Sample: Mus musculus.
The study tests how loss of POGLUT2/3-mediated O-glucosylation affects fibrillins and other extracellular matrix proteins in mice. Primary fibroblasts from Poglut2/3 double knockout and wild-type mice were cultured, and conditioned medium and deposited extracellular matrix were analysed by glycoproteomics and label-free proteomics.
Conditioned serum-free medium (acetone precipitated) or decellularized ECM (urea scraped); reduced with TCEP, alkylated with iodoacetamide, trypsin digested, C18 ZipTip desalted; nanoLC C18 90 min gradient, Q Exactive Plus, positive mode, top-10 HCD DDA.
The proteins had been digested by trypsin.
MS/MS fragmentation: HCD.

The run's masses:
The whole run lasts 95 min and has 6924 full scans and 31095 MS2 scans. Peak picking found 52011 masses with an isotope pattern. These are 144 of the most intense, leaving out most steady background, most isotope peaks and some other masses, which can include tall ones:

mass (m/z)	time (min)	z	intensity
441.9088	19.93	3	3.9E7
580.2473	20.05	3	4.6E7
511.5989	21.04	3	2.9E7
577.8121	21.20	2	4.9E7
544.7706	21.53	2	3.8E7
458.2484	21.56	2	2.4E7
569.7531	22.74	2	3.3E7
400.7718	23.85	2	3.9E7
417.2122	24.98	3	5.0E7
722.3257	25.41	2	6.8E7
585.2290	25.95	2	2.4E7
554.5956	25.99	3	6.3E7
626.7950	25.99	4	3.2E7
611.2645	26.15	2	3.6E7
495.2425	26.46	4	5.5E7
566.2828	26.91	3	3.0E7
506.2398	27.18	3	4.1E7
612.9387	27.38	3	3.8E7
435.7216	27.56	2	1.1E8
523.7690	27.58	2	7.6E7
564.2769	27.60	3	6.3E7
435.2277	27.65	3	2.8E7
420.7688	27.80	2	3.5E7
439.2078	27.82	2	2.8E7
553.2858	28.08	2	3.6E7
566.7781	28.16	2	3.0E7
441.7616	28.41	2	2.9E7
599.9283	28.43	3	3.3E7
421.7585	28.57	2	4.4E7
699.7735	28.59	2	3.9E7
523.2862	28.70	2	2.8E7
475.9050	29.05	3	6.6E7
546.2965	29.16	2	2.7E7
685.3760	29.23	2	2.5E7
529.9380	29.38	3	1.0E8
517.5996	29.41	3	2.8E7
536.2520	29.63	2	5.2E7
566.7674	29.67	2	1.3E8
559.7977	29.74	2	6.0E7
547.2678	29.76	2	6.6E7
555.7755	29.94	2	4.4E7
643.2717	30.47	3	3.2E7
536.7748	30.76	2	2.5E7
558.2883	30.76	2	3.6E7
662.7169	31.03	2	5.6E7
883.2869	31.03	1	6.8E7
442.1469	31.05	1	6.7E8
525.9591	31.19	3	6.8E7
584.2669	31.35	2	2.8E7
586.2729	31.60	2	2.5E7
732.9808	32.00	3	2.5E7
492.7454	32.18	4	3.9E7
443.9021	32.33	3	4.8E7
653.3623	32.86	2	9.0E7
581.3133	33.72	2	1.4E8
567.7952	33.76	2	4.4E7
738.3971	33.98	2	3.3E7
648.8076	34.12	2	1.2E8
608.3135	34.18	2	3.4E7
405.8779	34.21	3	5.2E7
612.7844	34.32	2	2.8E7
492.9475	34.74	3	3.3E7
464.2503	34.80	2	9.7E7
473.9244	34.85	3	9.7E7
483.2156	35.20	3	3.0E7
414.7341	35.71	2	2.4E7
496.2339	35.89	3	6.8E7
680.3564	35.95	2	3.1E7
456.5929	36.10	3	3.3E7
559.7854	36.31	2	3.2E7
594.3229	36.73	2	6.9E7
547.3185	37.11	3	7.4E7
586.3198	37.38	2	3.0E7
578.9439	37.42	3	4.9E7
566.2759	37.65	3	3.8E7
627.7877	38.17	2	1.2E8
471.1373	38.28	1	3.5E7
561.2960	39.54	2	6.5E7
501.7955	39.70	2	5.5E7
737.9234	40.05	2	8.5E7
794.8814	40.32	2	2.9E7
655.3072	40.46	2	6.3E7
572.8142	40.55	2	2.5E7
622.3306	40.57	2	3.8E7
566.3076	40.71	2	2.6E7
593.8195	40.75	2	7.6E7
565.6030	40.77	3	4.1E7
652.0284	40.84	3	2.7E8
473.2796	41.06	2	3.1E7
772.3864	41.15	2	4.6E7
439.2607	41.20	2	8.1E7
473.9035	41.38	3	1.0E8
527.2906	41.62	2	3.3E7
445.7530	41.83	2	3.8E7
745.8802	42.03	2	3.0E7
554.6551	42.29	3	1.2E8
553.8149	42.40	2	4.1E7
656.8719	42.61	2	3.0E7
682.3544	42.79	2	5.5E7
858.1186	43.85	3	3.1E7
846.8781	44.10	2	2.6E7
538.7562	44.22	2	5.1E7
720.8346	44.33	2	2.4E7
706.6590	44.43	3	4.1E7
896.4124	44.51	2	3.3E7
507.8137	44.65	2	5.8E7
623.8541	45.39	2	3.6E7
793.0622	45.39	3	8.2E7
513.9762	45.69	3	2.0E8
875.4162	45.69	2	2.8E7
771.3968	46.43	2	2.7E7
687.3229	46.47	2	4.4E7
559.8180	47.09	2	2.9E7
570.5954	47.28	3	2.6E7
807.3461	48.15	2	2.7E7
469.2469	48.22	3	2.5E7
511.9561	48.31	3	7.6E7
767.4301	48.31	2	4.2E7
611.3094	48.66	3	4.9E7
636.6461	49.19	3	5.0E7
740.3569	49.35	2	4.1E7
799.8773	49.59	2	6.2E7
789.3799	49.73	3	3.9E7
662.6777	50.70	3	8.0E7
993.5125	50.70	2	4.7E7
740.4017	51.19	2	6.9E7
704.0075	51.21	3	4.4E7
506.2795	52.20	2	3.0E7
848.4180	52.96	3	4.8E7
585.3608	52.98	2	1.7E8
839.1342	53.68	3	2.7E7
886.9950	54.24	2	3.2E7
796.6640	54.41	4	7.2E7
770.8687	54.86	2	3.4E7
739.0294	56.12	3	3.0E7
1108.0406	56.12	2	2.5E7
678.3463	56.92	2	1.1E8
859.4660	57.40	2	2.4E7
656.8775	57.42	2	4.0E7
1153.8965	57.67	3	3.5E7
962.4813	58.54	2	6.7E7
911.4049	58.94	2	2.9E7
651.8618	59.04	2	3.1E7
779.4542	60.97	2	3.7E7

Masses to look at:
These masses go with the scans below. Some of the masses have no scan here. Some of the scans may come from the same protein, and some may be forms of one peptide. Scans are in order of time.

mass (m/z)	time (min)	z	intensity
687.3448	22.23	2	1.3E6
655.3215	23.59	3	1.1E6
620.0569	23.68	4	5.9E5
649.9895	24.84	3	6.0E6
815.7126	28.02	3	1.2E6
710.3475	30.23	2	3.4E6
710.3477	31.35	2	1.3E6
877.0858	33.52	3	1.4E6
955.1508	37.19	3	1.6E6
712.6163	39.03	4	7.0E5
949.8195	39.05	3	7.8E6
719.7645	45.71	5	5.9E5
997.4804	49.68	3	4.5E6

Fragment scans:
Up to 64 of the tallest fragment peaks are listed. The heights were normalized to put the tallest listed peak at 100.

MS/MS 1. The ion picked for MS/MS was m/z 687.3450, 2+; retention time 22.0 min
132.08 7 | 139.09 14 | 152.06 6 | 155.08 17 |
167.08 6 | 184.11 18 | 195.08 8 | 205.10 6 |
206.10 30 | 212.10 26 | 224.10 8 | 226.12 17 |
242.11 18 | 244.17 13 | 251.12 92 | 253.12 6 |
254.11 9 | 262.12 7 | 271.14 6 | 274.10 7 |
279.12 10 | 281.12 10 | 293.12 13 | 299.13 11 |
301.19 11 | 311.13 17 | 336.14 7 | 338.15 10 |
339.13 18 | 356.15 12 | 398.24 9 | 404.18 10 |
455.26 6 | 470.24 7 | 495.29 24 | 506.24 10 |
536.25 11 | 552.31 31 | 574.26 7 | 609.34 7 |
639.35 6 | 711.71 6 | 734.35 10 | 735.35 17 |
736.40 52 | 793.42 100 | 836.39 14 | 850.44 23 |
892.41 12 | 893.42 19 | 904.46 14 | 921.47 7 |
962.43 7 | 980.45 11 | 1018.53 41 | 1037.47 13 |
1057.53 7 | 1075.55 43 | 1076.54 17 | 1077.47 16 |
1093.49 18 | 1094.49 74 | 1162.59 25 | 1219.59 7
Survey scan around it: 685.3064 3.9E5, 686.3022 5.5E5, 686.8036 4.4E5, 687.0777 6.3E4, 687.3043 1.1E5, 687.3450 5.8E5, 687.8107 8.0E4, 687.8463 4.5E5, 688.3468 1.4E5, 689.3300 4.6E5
Explained peaks:
244.17	y2 +PK
301.19	y3 +G
398.24	y4 +P
495.29	y5 +P
552.31	y6 +G
639.35	y7 +S
736.40	y8 +P
793.42	y9 +G
921.47	y10 +Q
1018.53	y11 +P
1075.55	y12 +G
1162.59	y13 +S
212.10	b2 +(+57.02)-GP
299.13	b3 +S
356.15	b4 +G
735.35	b8
904.46	y10-NH3
281.12	b3-H2O
338.15	b4-H2O
184.11	a2
271.14	a3
155.08	int(GP)
224.10	int(PSG-H2O)
226.12	int(PQ)
242.11	int(PSG)
Rank 1: (+57.02)-GPSGPQGPSGPPGPK, 0.65

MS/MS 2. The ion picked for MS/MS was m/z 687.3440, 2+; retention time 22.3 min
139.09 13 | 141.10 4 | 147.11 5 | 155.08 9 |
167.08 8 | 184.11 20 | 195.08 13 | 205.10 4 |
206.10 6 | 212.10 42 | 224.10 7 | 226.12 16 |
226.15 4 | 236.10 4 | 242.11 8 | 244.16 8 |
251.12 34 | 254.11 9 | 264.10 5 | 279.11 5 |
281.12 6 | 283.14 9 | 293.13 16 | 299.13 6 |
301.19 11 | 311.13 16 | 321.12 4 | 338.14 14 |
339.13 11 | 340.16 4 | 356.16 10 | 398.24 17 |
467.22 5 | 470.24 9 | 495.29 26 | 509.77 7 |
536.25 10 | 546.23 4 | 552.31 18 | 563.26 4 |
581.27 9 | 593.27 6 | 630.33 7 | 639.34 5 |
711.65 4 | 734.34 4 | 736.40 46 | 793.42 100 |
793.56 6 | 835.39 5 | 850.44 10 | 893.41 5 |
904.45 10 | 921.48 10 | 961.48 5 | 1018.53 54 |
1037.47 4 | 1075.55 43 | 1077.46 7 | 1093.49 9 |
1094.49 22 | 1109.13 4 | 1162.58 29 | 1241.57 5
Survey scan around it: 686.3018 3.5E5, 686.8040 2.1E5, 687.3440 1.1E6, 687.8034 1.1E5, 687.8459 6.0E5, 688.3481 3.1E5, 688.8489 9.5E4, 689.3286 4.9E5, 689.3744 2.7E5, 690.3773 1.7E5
Explained peaks:
147.11	y1 +K
244.16	y2 +P
301.19	y3 +G
398.24	y4 +P
495.29	y5 +P
552.31	y6 +G
639.34	y7 +S
736.40	y8 +P
793.42	y9 +G
921.48	y10 +Q
1018.53	y11 +P
509.77	y11²⁺
1075.55	y12 +G
1162.58	y13 +S
630.33	y14²⁺ +P
212.10	b2 +(+57.02)-GP
299.13	b3 +S
356.16	b4 +G
581.27	b6 +PQ
226.15	y2-H2O
904.45	y10-NH3
281.12	b3-H2O
338.14	b4-H2O
563.26	b6-H2O
184.11	a2
155.08	int(GP)
224.10	int(PSG-H2O)
226.12	int(PQ)
242.11	int(PSG)
283.14	int(GPQ)
Rank 1: (+57.02)-GPSGPQGPSGPPGPK, 0.75

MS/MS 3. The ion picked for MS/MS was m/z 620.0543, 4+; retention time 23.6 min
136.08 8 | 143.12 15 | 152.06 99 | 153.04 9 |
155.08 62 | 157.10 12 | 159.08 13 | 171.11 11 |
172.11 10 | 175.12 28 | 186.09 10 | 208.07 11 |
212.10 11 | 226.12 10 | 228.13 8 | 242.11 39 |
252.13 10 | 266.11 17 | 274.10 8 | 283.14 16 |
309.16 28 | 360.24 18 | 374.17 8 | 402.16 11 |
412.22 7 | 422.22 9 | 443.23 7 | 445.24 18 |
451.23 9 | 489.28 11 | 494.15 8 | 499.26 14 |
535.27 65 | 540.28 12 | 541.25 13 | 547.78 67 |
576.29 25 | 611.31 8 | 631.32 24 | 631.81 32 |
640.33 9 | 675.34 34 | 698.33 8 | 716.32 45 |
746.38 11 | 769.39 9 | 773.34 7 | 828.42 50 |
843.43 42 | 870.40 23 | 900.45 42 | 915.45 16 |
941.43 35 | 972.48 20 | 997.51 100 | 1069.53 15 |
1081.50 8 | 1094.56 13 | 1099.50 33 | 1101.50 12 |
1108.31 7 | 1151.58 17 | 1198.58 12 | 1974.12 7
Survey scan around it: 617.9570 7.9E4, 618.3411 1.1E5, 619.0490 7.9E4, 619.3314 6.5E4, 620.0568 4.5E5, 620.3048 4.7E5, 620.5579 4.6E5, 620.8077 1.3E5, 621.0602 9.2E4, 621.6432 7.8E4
Explained peaks:
175.12	y1 +R
360.24	y3 +GK
489.28	y4 +E
675.34	y6 +GE
746.38	y7 +A
843.43	y8 +P
422.22	y8²⁺
900.45	y9 +G
997.51	y10 +P
499.26	y10²⁺
1094.56	y11 +P
547.78	y11²⁺
1151.58	y12 +G
576.29	y12²⁺
640.33	y13²⁺ +Q
274.10	b3 +GDT
402.16	b5 +GA
716.32	b8 +KGE
870.40	b10 +PG
941.43	b11 +A
1099.50	b13 +TG
1198.58	b14 +V
172.11	y3-NH3²⁺
631.32	y13-H2O²⁺
631.81	y13-NH3²⁺
1081.50	b13-H2O
541.25	b13-H2O²⁺
155.08	int(PG)
157.10	int(GV)
159.08	int(TG)
186.09	int(QG)
226.12	int(PGA)
228.13	int(VQ)
252.13	int(GPP)
283.14	int(QGP)
309.16	int(GPPG)
412.22	int(KGEP)
Rank 1: GDTGAKGEPGATGVQGPPGPAGEEGKR, 0.99

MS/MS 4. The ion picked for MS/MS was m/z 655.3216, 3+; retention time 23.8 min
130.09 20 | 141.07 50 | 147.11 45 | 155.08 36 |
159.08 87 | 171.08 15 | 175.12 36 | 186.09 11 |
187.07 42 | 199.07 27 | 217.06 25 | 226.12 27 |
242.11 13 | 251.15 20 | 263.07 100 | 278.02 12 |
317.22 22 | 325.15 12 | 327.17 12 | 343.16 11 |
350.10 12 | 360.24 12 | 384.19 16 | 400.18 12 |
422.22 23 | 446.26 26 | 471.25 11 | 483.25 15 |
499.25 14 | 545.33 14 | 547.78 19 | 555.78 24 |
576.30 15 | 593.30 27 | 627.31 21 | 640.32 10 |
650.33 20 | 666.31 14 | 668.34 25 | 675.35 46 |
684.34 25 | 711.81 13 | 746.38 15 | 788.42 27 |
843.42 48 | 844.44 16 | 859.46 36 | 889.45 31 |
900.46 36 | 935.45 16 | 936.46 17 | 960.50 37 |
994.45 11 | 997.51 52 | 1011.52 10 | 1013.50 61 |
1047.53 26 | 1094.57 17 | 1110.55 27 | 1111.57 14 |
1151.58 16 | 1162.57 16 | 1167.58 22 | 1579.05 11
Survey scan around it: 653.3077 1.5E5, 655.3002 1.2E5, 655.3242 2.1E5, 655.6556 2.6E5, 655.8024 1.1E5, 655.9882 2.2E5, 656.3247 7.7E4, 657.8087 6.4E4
Explained peaks: none made
Rank 1: unidentified

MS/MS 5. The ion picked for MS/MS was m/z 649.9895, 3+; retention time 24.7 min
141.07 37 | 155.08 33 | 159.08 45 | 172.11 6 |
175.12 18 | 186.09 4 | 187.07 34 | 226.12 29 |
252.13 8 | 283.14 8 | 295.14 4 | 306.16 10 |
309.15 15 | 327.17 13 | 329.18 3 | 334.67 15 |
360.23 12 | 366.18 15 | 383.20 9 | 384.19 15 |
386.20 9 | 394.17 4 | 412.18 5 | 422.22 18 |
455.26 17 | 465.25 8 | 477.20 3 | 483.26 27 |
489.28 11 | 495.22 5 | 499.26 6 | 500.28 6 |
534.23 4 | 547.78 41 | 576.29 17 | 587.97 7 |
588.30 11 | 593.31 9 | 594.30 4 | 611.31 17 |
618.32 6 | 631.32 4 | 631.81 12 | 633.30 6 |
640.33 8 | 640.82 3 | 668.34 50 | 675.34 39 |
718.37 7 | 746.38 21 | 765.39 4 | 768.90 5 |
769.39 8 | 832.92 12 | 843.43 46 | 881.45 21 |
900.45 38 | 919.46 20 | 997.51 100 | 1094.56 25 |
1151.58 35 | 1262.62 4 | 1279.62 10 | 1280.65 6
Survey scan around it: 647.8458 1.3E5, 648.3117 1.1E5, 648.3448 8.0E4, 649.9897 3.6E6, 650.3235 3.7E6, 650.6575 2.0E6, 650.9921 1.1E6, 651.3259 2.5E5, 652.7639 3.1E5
Compared with scan 3, the neutral mass is about 529.24 Da lighter. Shared peaks include scan 3's y8²⁺, y9, y10, y10²⁺, y11, y11²⁺, y12 and y12²⁺. Shifted by that mass: that scan's b11 to 412.18 (b5 here).
Explained peaks:
175.12	y1 +R
360.23	y3 +GK
489.28	y4 +E
618.32	y5 +E
675.34	y6 +G
746.38	y7 +A
843.43	y8 +P
422.22	y8²⁺
900.45	y9 +G
997.51	y10 +P
499.26	y10²⁺
1094.56	y11 +P
547.78	y11²⁺
1151.58	y12 +G
576.29	y12²⁺
1279.62	y13 +Q
718.37	y15²⁺ +GV
768.90	y16²⁺ +T
832.92	y18²⁺ +GA
881.45	y19²⁺ +P
587.97	y19³⁺
187.07	b2 +GE
412.18	b5 +PGA
172.11	y3-NH3²⁺
1262.62	y13-NH3
631.32	y13-H2O²⁺
631.81	y13-NH3²⁺
394.17	b5-H2O
495.22	b6-H2O
159.08	a2
384.19	a5
155.08	int(PG)
186.09	int(QG)
226.12	int(PGA)
252.13	int(GPP)
283.14	int(QGP)
309.15	int(GPPG)
327.17	int(PGAT)
329.18	int(ATGV)
386.20	int(TGVQ)
483.26	int(PGATGV)
588.30	y19³⁺ 13C
769.39	y16²⁺ 13C
Rank 1: GEPGATGVQGPPGPAGEEGKR, 0.99

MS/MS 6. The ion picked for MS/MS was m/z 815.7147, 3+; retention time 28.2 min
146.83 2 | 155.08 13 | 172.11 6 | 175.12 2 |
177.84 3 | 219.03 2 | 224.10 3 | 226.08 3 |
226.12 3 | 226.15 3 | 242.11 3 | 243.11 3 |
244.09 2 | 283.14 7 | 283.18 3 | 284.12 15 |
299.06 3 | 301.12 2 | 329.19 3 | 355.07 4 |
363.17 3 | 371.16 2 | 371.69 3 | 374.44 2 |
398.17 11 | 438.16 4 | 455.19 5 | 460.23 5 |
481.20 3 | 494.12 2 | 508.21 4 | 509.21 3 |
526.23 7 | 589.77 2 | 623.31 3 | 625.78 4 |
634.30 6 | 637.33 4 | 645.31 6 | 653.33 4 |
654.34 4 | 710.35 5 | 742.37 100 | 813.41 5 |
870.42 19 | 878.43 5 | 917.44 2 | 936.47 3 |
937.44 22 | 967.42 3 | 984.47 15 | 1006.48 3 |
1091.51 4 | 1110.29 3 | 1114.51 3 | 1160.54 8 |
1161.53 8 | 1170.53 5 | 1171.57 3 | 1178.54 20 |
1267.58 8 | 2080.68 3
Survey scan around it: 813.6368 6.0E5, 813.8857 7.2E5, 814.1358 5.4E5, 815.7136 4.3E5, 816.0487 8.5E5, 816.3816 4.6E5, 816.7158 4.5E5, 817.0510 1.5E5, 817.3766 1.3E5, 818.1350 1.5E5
Explained peaks:
175.12	y1 +R
329.19	y3 +GP
460.23	y4 +M
645.31	y6 +GQ
742.37	y7 +P
371.69	y7²⁺
813.41	y8 +A
870.42	y9 +G
984.47	y10 +N
1170.53	y12 +GE
1267.58	y13 +P
634.30	y13²⁺
244.09	b3 +GDA
301.12	b4 +G
398.17	b5 +P
526.23	b7 +AG
937.44	b11
1091.51	b13 +PG
1178.54	b14 +S
589.77	b14²⁺
363.17	y7-NH3²⁺
625.78	y13-NH3²⁺
226.08	b3-H2O
508.21	b7-H2O
1160.54	b14-H2O
1161.53	b14-NH3
155.08	int(GP)
224.10	int(PGS-H2O)
226.12	int(AGP)
226.15	int(PK)
242.11	int(PGS)
243.11	int(NGA)
283.14	int(PGQ)
283.18	int(GPK)
284.12	int(GEP)
371.16	int(EPGS)
455.19	int(PGENG)
Rank 1: GDAGPAGPKGEPGSPGENGAPGQMGPR, 0.98

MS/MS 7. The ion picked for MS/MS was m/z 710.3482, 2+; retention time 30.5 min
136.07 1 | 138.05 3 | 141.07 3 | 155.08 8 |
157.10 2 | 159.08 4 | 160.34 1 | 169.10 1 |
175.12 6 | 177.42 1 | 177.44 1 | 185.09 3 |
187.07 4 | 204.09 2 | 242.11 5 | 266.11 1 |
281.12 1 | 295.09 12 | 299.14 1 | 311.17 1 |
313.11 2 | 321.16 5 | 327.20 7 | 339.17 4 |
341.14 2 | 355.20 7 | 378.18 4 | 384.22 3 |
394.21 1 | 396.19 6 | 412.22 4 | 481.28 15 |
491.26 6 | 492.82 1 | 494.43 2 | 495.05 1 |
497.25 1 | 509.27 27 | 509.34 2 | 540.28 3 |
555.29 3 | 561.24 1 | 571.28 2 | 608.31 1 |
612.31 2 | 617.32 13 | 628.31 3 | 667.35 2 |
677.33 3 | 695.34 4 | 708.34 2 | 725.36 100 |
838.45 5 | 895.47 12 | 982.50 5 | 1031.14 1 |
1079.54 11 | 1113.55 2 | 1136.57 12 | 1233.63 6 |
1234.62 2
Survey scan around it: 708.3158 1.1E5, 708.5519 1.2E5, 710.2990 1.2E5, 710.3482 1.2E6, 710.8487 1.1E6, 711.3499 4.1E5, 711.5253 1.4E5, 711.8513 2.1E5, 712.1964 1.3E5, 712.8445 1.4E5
Explained peaks:
175.12	y1 +R
555.29	y5
612.31	y6 +G
725.36	y7 +P(+15.99)
838.45	y8 +L
895.47	y9 +G
982.50	y10 +S
1079.54	y11 +P
540.28	y11²⁺
1136.57	y12 +G
1233.63	y13 +P
617.32	y13²⁺
187.07	b2 +GE
341.14	b4 +PG
695.34	b8
708.34	y7-NH3
608.31	y13-H2O²⁺
266.11	b3-H2O
677.33	b8-H2O
159.08	a2
667.35	a8
155.08	int(PG)
157.10	int(PS-CO)
185.09	int(PS)
242.11	int(GPS)
299.14	int(GPSG)
339.17	int(PGPS)
355.20	int(PSGL)
396.19	int(PGPSG)
509.27	int(PGPSGL)
Rank 1: GEPGPSGLP(+15.99)GPPGER, 0.50; or GEPGPSGLPGPP(+15.99)GER, 0.25

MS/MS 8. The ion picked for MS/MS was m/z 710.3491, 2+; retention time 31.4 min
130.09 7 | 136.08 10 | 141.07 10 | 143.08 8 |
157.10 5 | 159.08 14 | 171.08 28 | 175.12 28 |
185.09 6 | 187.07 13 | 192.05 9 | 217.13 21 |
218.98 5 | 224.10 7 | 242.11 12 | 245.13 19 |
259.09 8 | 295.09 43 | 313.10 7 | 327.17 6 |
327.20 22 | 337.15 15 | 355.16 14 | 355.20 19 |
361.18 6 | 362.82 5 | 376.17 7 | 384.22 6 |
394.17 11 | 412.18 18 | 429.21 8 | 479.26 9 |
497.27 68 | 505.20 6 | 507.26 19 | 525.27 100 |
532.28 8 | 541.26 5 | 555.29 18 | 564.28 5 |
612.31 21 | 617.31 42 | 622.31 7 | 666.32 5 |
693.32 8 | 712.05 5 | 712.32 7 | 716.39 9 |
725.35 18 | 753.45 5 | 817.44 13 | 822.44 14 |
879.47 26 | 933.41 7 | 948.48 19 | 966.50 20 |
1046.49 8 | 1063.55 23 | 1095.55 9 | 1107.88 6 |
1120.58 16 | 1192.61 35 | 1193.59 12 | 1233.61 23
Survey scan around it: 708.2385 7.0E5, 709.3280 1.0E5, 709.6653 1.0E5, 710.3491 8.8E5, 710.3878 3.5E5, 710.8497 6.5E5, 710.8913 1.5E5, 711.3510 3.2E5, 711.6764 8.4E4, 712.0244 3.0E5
Explained peaks:
175.12	y1 +R
361.18	y3 +GE
555.29	y5 +PP
612.31	y6 +G
822.44	y8 +LP
879.47	y9 +G
966.50	y10 +S
1063.55	y11 +P
532.28	y11²⁺
1120.58	y12 +G
1233.61	y13 +P(+15.99)
617.31	y13²⁺
187.07	b2 +GE
948.48	y10-H2O
693.32	b8-H2O
159.08	a2
224.10	int(GPS-H2O)
242.11	int(GPS)
355.16	int(P(+15.99)GPS)
355.20	int(PSGL)
412.18	int(P(+15.99)GPSG)
525.27	int(P(+15.99)GPSGL)
Rank 1: GEP(+15.99)GPSGLPGPPGER, 0.90

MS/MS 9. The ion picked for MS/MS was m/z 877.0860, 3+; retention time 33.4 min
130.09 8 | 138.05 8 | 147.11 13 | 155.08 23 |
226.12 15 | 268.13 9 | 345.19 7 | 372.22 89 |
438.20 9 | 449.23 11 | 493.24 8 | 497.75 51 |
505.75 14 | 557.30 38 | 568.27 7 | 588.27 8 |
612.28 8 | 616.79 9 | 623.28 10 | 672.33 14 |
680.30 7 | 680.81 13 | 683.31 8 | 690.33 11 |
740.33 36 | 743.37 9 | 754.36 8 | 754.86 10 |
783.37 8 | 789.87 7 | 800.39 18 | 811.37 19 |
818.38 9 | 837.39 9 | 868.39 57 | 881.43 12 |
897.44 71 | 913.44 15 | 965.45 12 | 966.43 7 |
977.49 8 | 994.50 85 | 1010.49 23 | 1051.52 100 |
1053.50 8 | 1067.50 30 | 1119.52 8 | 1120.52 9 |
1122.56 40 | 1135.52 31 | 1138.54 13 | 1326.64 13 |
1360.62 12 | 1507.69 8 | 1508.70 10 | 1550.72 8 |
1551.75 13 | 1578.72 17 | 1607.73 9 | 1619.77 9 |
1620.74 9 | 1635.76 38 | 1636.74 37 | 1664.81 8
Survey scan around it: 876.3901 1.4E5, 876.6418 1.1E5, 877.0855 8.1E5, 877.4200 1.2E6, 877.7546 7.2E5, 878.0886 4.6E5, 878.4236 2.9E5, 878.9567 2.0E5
Explained peaks:
147.11	y1 +K
372.22	y4 +PGA
557.30	y6 +GQ
672.33	y7 +D
743.37	y8 +A
800.39	y9 +G
897.44	y10 +P
449.23	y10²⁺
994.50	y11 +P
497.75	y11²⁺
1051.52	y12 +G
1122.56	y13 +A
1326.64	y15 +GF
1551.75	y18 +GPA
1664.81	y19 +P(+15.99)
881.43	y20²⁺ +P
226.12	b3 +GAP
740.33	b8
811.37	b9 +A
868.39	b10 +G
965.45	b11 +P
1135.52	b13 +P(+15.99)G
568.27	b13²⁺
616.79	b14²⁺ +P
1360.62	b16 +AG
680.81	b16²⁺
1507.69	b17 +F
754.36	b17²⁺
1578.72	b18 +A
789.87	b18²⁺
1635.76	b19 +G
818.38	b19²⁺
130.09	y1-NH3
783.37	y9-NH3
690.33	y16-H2O²⁺
1120.52	b26-H2O²⁺
155.08	int(PG)
268.13	int(GPP(+15.99))
438.20	int(PPGAD)
493.24	int(PP(+15.99)GPAG)
754.86	b17²⁺ 13C
1508.70	b17 13C
Rank 1: GAPGDRGEAGPP(+15.99)GPAGFAGPPGADGQPGAK, 0.85

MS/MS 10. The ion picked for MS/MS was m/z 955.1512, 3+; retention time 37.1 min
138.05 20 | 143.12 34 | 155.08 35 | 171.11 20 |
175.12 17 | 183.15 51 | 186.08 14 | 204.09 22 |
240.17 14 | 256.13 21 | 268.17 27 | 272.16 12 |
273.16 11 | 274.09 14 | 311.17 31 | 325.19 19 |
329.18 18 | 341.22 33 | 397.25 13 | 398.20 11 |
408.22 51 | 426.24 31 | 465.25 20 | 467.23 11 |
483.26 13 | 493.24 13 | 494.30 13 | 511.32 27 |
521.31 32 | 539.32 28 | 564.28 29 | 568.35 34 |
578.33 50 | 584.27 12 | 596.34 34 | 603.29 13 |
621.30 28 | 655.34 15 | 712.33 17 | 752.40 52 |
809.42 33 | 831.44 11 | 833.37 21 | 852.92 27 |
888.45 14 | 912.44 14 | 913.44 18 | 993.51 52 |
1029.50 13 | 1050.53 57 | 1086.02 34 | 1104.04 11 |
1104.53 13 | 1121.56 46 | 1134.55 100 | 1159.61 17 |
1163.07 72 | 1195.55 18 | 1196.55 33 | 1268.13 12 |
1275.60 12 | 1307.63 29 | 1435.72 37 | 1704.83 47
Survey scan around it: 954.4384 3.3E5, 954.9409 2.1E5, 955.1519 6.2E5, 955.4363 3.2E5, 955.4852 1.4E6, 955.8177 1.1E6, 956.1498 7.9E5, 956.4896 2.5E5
Explained peaks:
175.12	y1 +R
655.34	y7
752.40	y8 +P
809.42	y9 +G
993.51	y11 +PS
1050.53	y12 +G
1121.56	y13 +A
1307.63	y15 +GE
1435.72	y16 +K
1704.83	y19 +PGD
852.92	y19²⁺
1029.50	y24²⁺
1086.02	y25²⁺ +P(+15.99)
1134.55	y26²⁺ +P
1163.07	y27²⁺ +G
1268.13	y29²⁺ +PI
171.11	b2 +GL
272.16	b3 +T
329.18	b4 +G
426.24	b5 +P
539.32	b6 +I
596.34	b7 +G
1159.61	b14
1104.53	y13-NH3
311.17	b4-H2O
408.22	b5-H2O
521.31	b6-H2O
578.33	b7-H2O
143.12	a2
511.32	a6
568.35	a7
155.08	int(GP)
256.13	int(TGP)
268.17	int(GPI)
325.19	int(GPIG)
398.20	int(PGDK)
467.23	int(P(+15.99)GPAGA)
493.24	int(PP(+15.99)GPAG)
Rank 1: GLTGPIGPP(+15.99)GPAGAPGDKGEAGPSGPPGPTGAR, 0.90

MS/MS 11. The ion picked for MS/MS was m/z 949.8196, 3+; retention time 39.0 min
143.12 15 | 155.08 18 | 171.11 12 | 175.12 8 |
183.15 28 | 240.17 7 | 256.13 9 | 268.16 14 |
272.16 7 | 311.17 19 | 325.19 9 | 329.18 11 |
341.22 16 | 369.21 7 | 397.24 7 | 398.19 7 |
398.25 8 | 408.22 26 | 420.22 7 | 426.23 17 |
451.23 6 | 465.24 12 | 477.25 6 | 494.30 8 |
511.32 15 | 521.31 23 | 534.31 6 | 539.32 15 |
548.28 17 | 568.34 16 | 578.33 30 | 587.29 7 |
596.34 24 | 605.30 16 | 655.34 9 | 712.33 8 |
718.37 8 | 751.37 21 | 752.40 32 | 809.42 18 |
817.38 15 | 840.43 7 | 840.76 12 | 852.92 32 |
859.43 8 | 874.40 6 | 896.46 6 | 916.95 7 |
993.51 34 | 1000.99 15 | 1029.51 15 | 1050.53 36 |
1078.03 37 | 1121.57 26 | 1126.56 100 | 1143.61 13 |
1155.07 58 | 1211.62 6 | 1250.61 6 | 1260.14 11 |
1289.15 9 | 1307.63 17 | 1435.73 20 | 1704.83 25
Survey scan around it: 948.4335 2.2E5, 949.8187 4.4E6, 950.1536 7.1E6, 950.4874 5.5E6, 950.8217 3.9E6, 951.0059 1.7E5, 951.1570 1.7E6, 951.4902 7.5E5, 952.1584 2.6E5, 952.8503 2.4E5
Relative to scan 10, the neutral mass is about 15.99 Da lighter. The peaks in common include scan 10's y11, y12, y13, y15, y16, y19, y19²⁺ and y24²⁺. Shifted by that mass, divided by the ion's charge: that scan's b14 to 1143.61, y25²⁺ to 1078.03, y26²⁺ to 1126.56, y27²⁺ to 1155.07, y29²⁺ to 1260.14.
Explained peaks:
175.12	y1 +R
752.40	y8
809.42	y9 +G
896.46	y10 +S
993.51	y11 +P
1050.53	y12 +G
1121.57	y13 +A
1250.61	y14 +E
1307.63	y15 +G
1435.73	y16 +K
718.37	y16²⁺
1704.83	y19 +PGD
852.92	y19²⁺
916.95	y21²⁺ +GA
1000.99	y23²⁺ +PA
1029.51	y24²⁺ +G
1078.03	y25²⁺ +P
1126.56	y26²⁺ +P
1155.07	y27²⁺ +G
1211.62	y28²⁺ +I
1260.14	y29²⁺ +P
859.43	y30³⁺ +G
171.11	b2 +GL
272.16	b3 +T
329.18	b4 +G
426.23	b5 +P
539.32	b6 +I
596.34	b7 +G
1143.61	b14
311.17	b4-H2O
408.22	b5-H2O
521.31	b6-H2O
578.33	b7-H2O
143.12	a2
511.32	a6
568.34	a7
155.08	int(GP)
256.13	int(TGP)
268.16	int(GPI)
325.19	int(GPIG)
369.21	int(LTGP)
420.22	int(PPGPA)
451.23	int(PGPAGA)
477.25	int(PPGPAG)
Rank 1: GLTGPIGPPGPAGAPGDKGEAGPSGPPGPTGAR, 0.99

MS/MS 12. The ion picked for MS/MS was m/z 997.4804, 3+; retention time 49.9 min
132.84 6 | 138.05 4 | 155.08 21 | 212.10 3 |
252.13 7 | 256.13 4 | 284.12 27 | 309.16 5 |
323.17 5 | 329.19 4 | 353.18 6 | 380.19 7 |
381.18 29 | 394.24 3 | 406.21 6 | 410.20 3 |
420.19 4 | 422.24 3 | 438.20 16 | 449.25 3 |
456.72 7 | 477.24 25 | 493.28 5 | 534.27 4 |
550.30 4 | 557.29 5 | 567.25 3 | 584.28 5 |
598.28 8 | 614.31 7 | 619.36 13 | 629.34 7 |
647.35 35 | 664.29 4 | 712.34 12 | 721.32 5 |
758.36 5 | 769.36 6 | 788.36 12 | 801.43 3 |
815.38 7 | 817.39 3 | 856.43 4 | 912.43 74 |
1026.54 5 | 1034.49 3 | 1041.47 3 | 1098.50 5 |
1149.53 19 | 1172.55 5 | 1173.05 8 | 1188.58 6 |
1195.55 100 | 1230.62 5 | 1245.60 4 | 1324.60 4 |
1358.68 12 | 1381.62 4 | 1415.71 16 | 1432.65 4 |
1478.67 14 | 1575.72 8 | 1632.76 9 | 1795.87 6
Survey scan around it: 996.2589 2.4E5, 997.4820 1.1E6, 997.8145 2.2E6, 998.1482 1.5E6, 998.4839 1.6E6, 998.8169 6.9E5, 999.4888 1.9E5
Explained peaks:
329.19	y3 +GPR
557.29	y5 +PM
614.31	y6 +G
758.36	y8 +GS
815.38	y9 +G
912.43	y10 +P
456.72	y10²⁺
1041.47	y11 +E
1098.50	y12 +G
1195.55	y13 +P
598.28	y13²⁺
1324.60	y14 +E
1381.62	y15 +G
1478.67	y16 +P
1575.72	y17 +P
788.36	y17²⁺
1632.76	y18 +G
1172.55	y25²⁺
422.24	b5
647.35	b8 +PGA
801.43	b10 +PG
1026.54	b12 +PQ
1230.62	b14 +GF
1358.68	b15 +Q
1415.71	b16 +G
1795.87	b20
629.34	b8-H2O
394.24	a5
619.36	a8
155.08	int(PG)
212.10	int(PGG)
252.13	int(PGP)
284.12	int(PGE)
309.16	int(GPPG)
323.17	int(PPGA)
380.19	int(PGPQ)
381.18	int(PPGE)
406.21	int(PGPPG)
438.20	int(PGEPG)
477.24	int(PGPPGA)
584.28	int(PGPQGF)
1173.05	y25²⁺ 13C
Rank 1: GLPGPPGAPGPQGFQGPPGEPGEPGGSGPMGPR, 0.99

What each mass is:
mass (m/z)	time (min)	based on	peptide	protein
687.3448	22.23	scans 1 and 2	(+57.02)-GPSGPQGPSGPPGPK (uncertain)	Col1a1, if the peptide is right
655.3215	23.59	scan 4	no label	-
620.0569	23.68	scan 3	GDTGAKGEPGATGVQGPPGPAGEEGKR	Col1a1
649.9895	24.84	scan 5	GEPGATGVQGPPGPAGEEGKR	Col1a1
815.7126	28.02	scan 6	GDAGPAGPKGEPGSPGENGAPGQMGPR	Col1a1
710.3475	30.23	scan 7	GEPGPSGLP(+15.99)GPPGER (only a guess)	Col1a1, if the peptide is right
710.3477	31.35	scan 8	GEP(+15.99)GPSGLPGPPGER	Col1a1
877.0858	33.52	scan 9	GAPGDRGEAGPP(+15.99)GPAGFAGPPGADGQPGAK	Col1a1
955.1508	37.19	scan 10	GLTGPIGPP(+15.99)GPAGAPGDKGEAGPSGPPGPTGAR	Col1a1
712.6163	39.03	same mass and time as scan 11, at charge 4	GLTGPIGPPGPAGAPGDKGEAGPSGPPGPTGAR	Col1a1
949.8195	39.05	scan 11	GLTGPIGPPGPAGAPGDKGEAGPSGPPGPTGAR	Col1a1
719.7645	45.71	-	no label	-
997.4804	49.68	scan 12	GLPGPPGAPGPQGFQGPPGEPGEPGGSGPMGPR	Col1a1

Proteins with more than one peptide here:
- Scans 3, 5, 6, 8, 9, 10, 11 and 12: 7 peptides of Collagen alpha-1(I) chain (Col1a1, P11087). These scans cover residues 177-209, 267-293, 432-458, 462-476 and 753-815 of its 1453 residues. Scans 1, 2 and 7 may belong here too.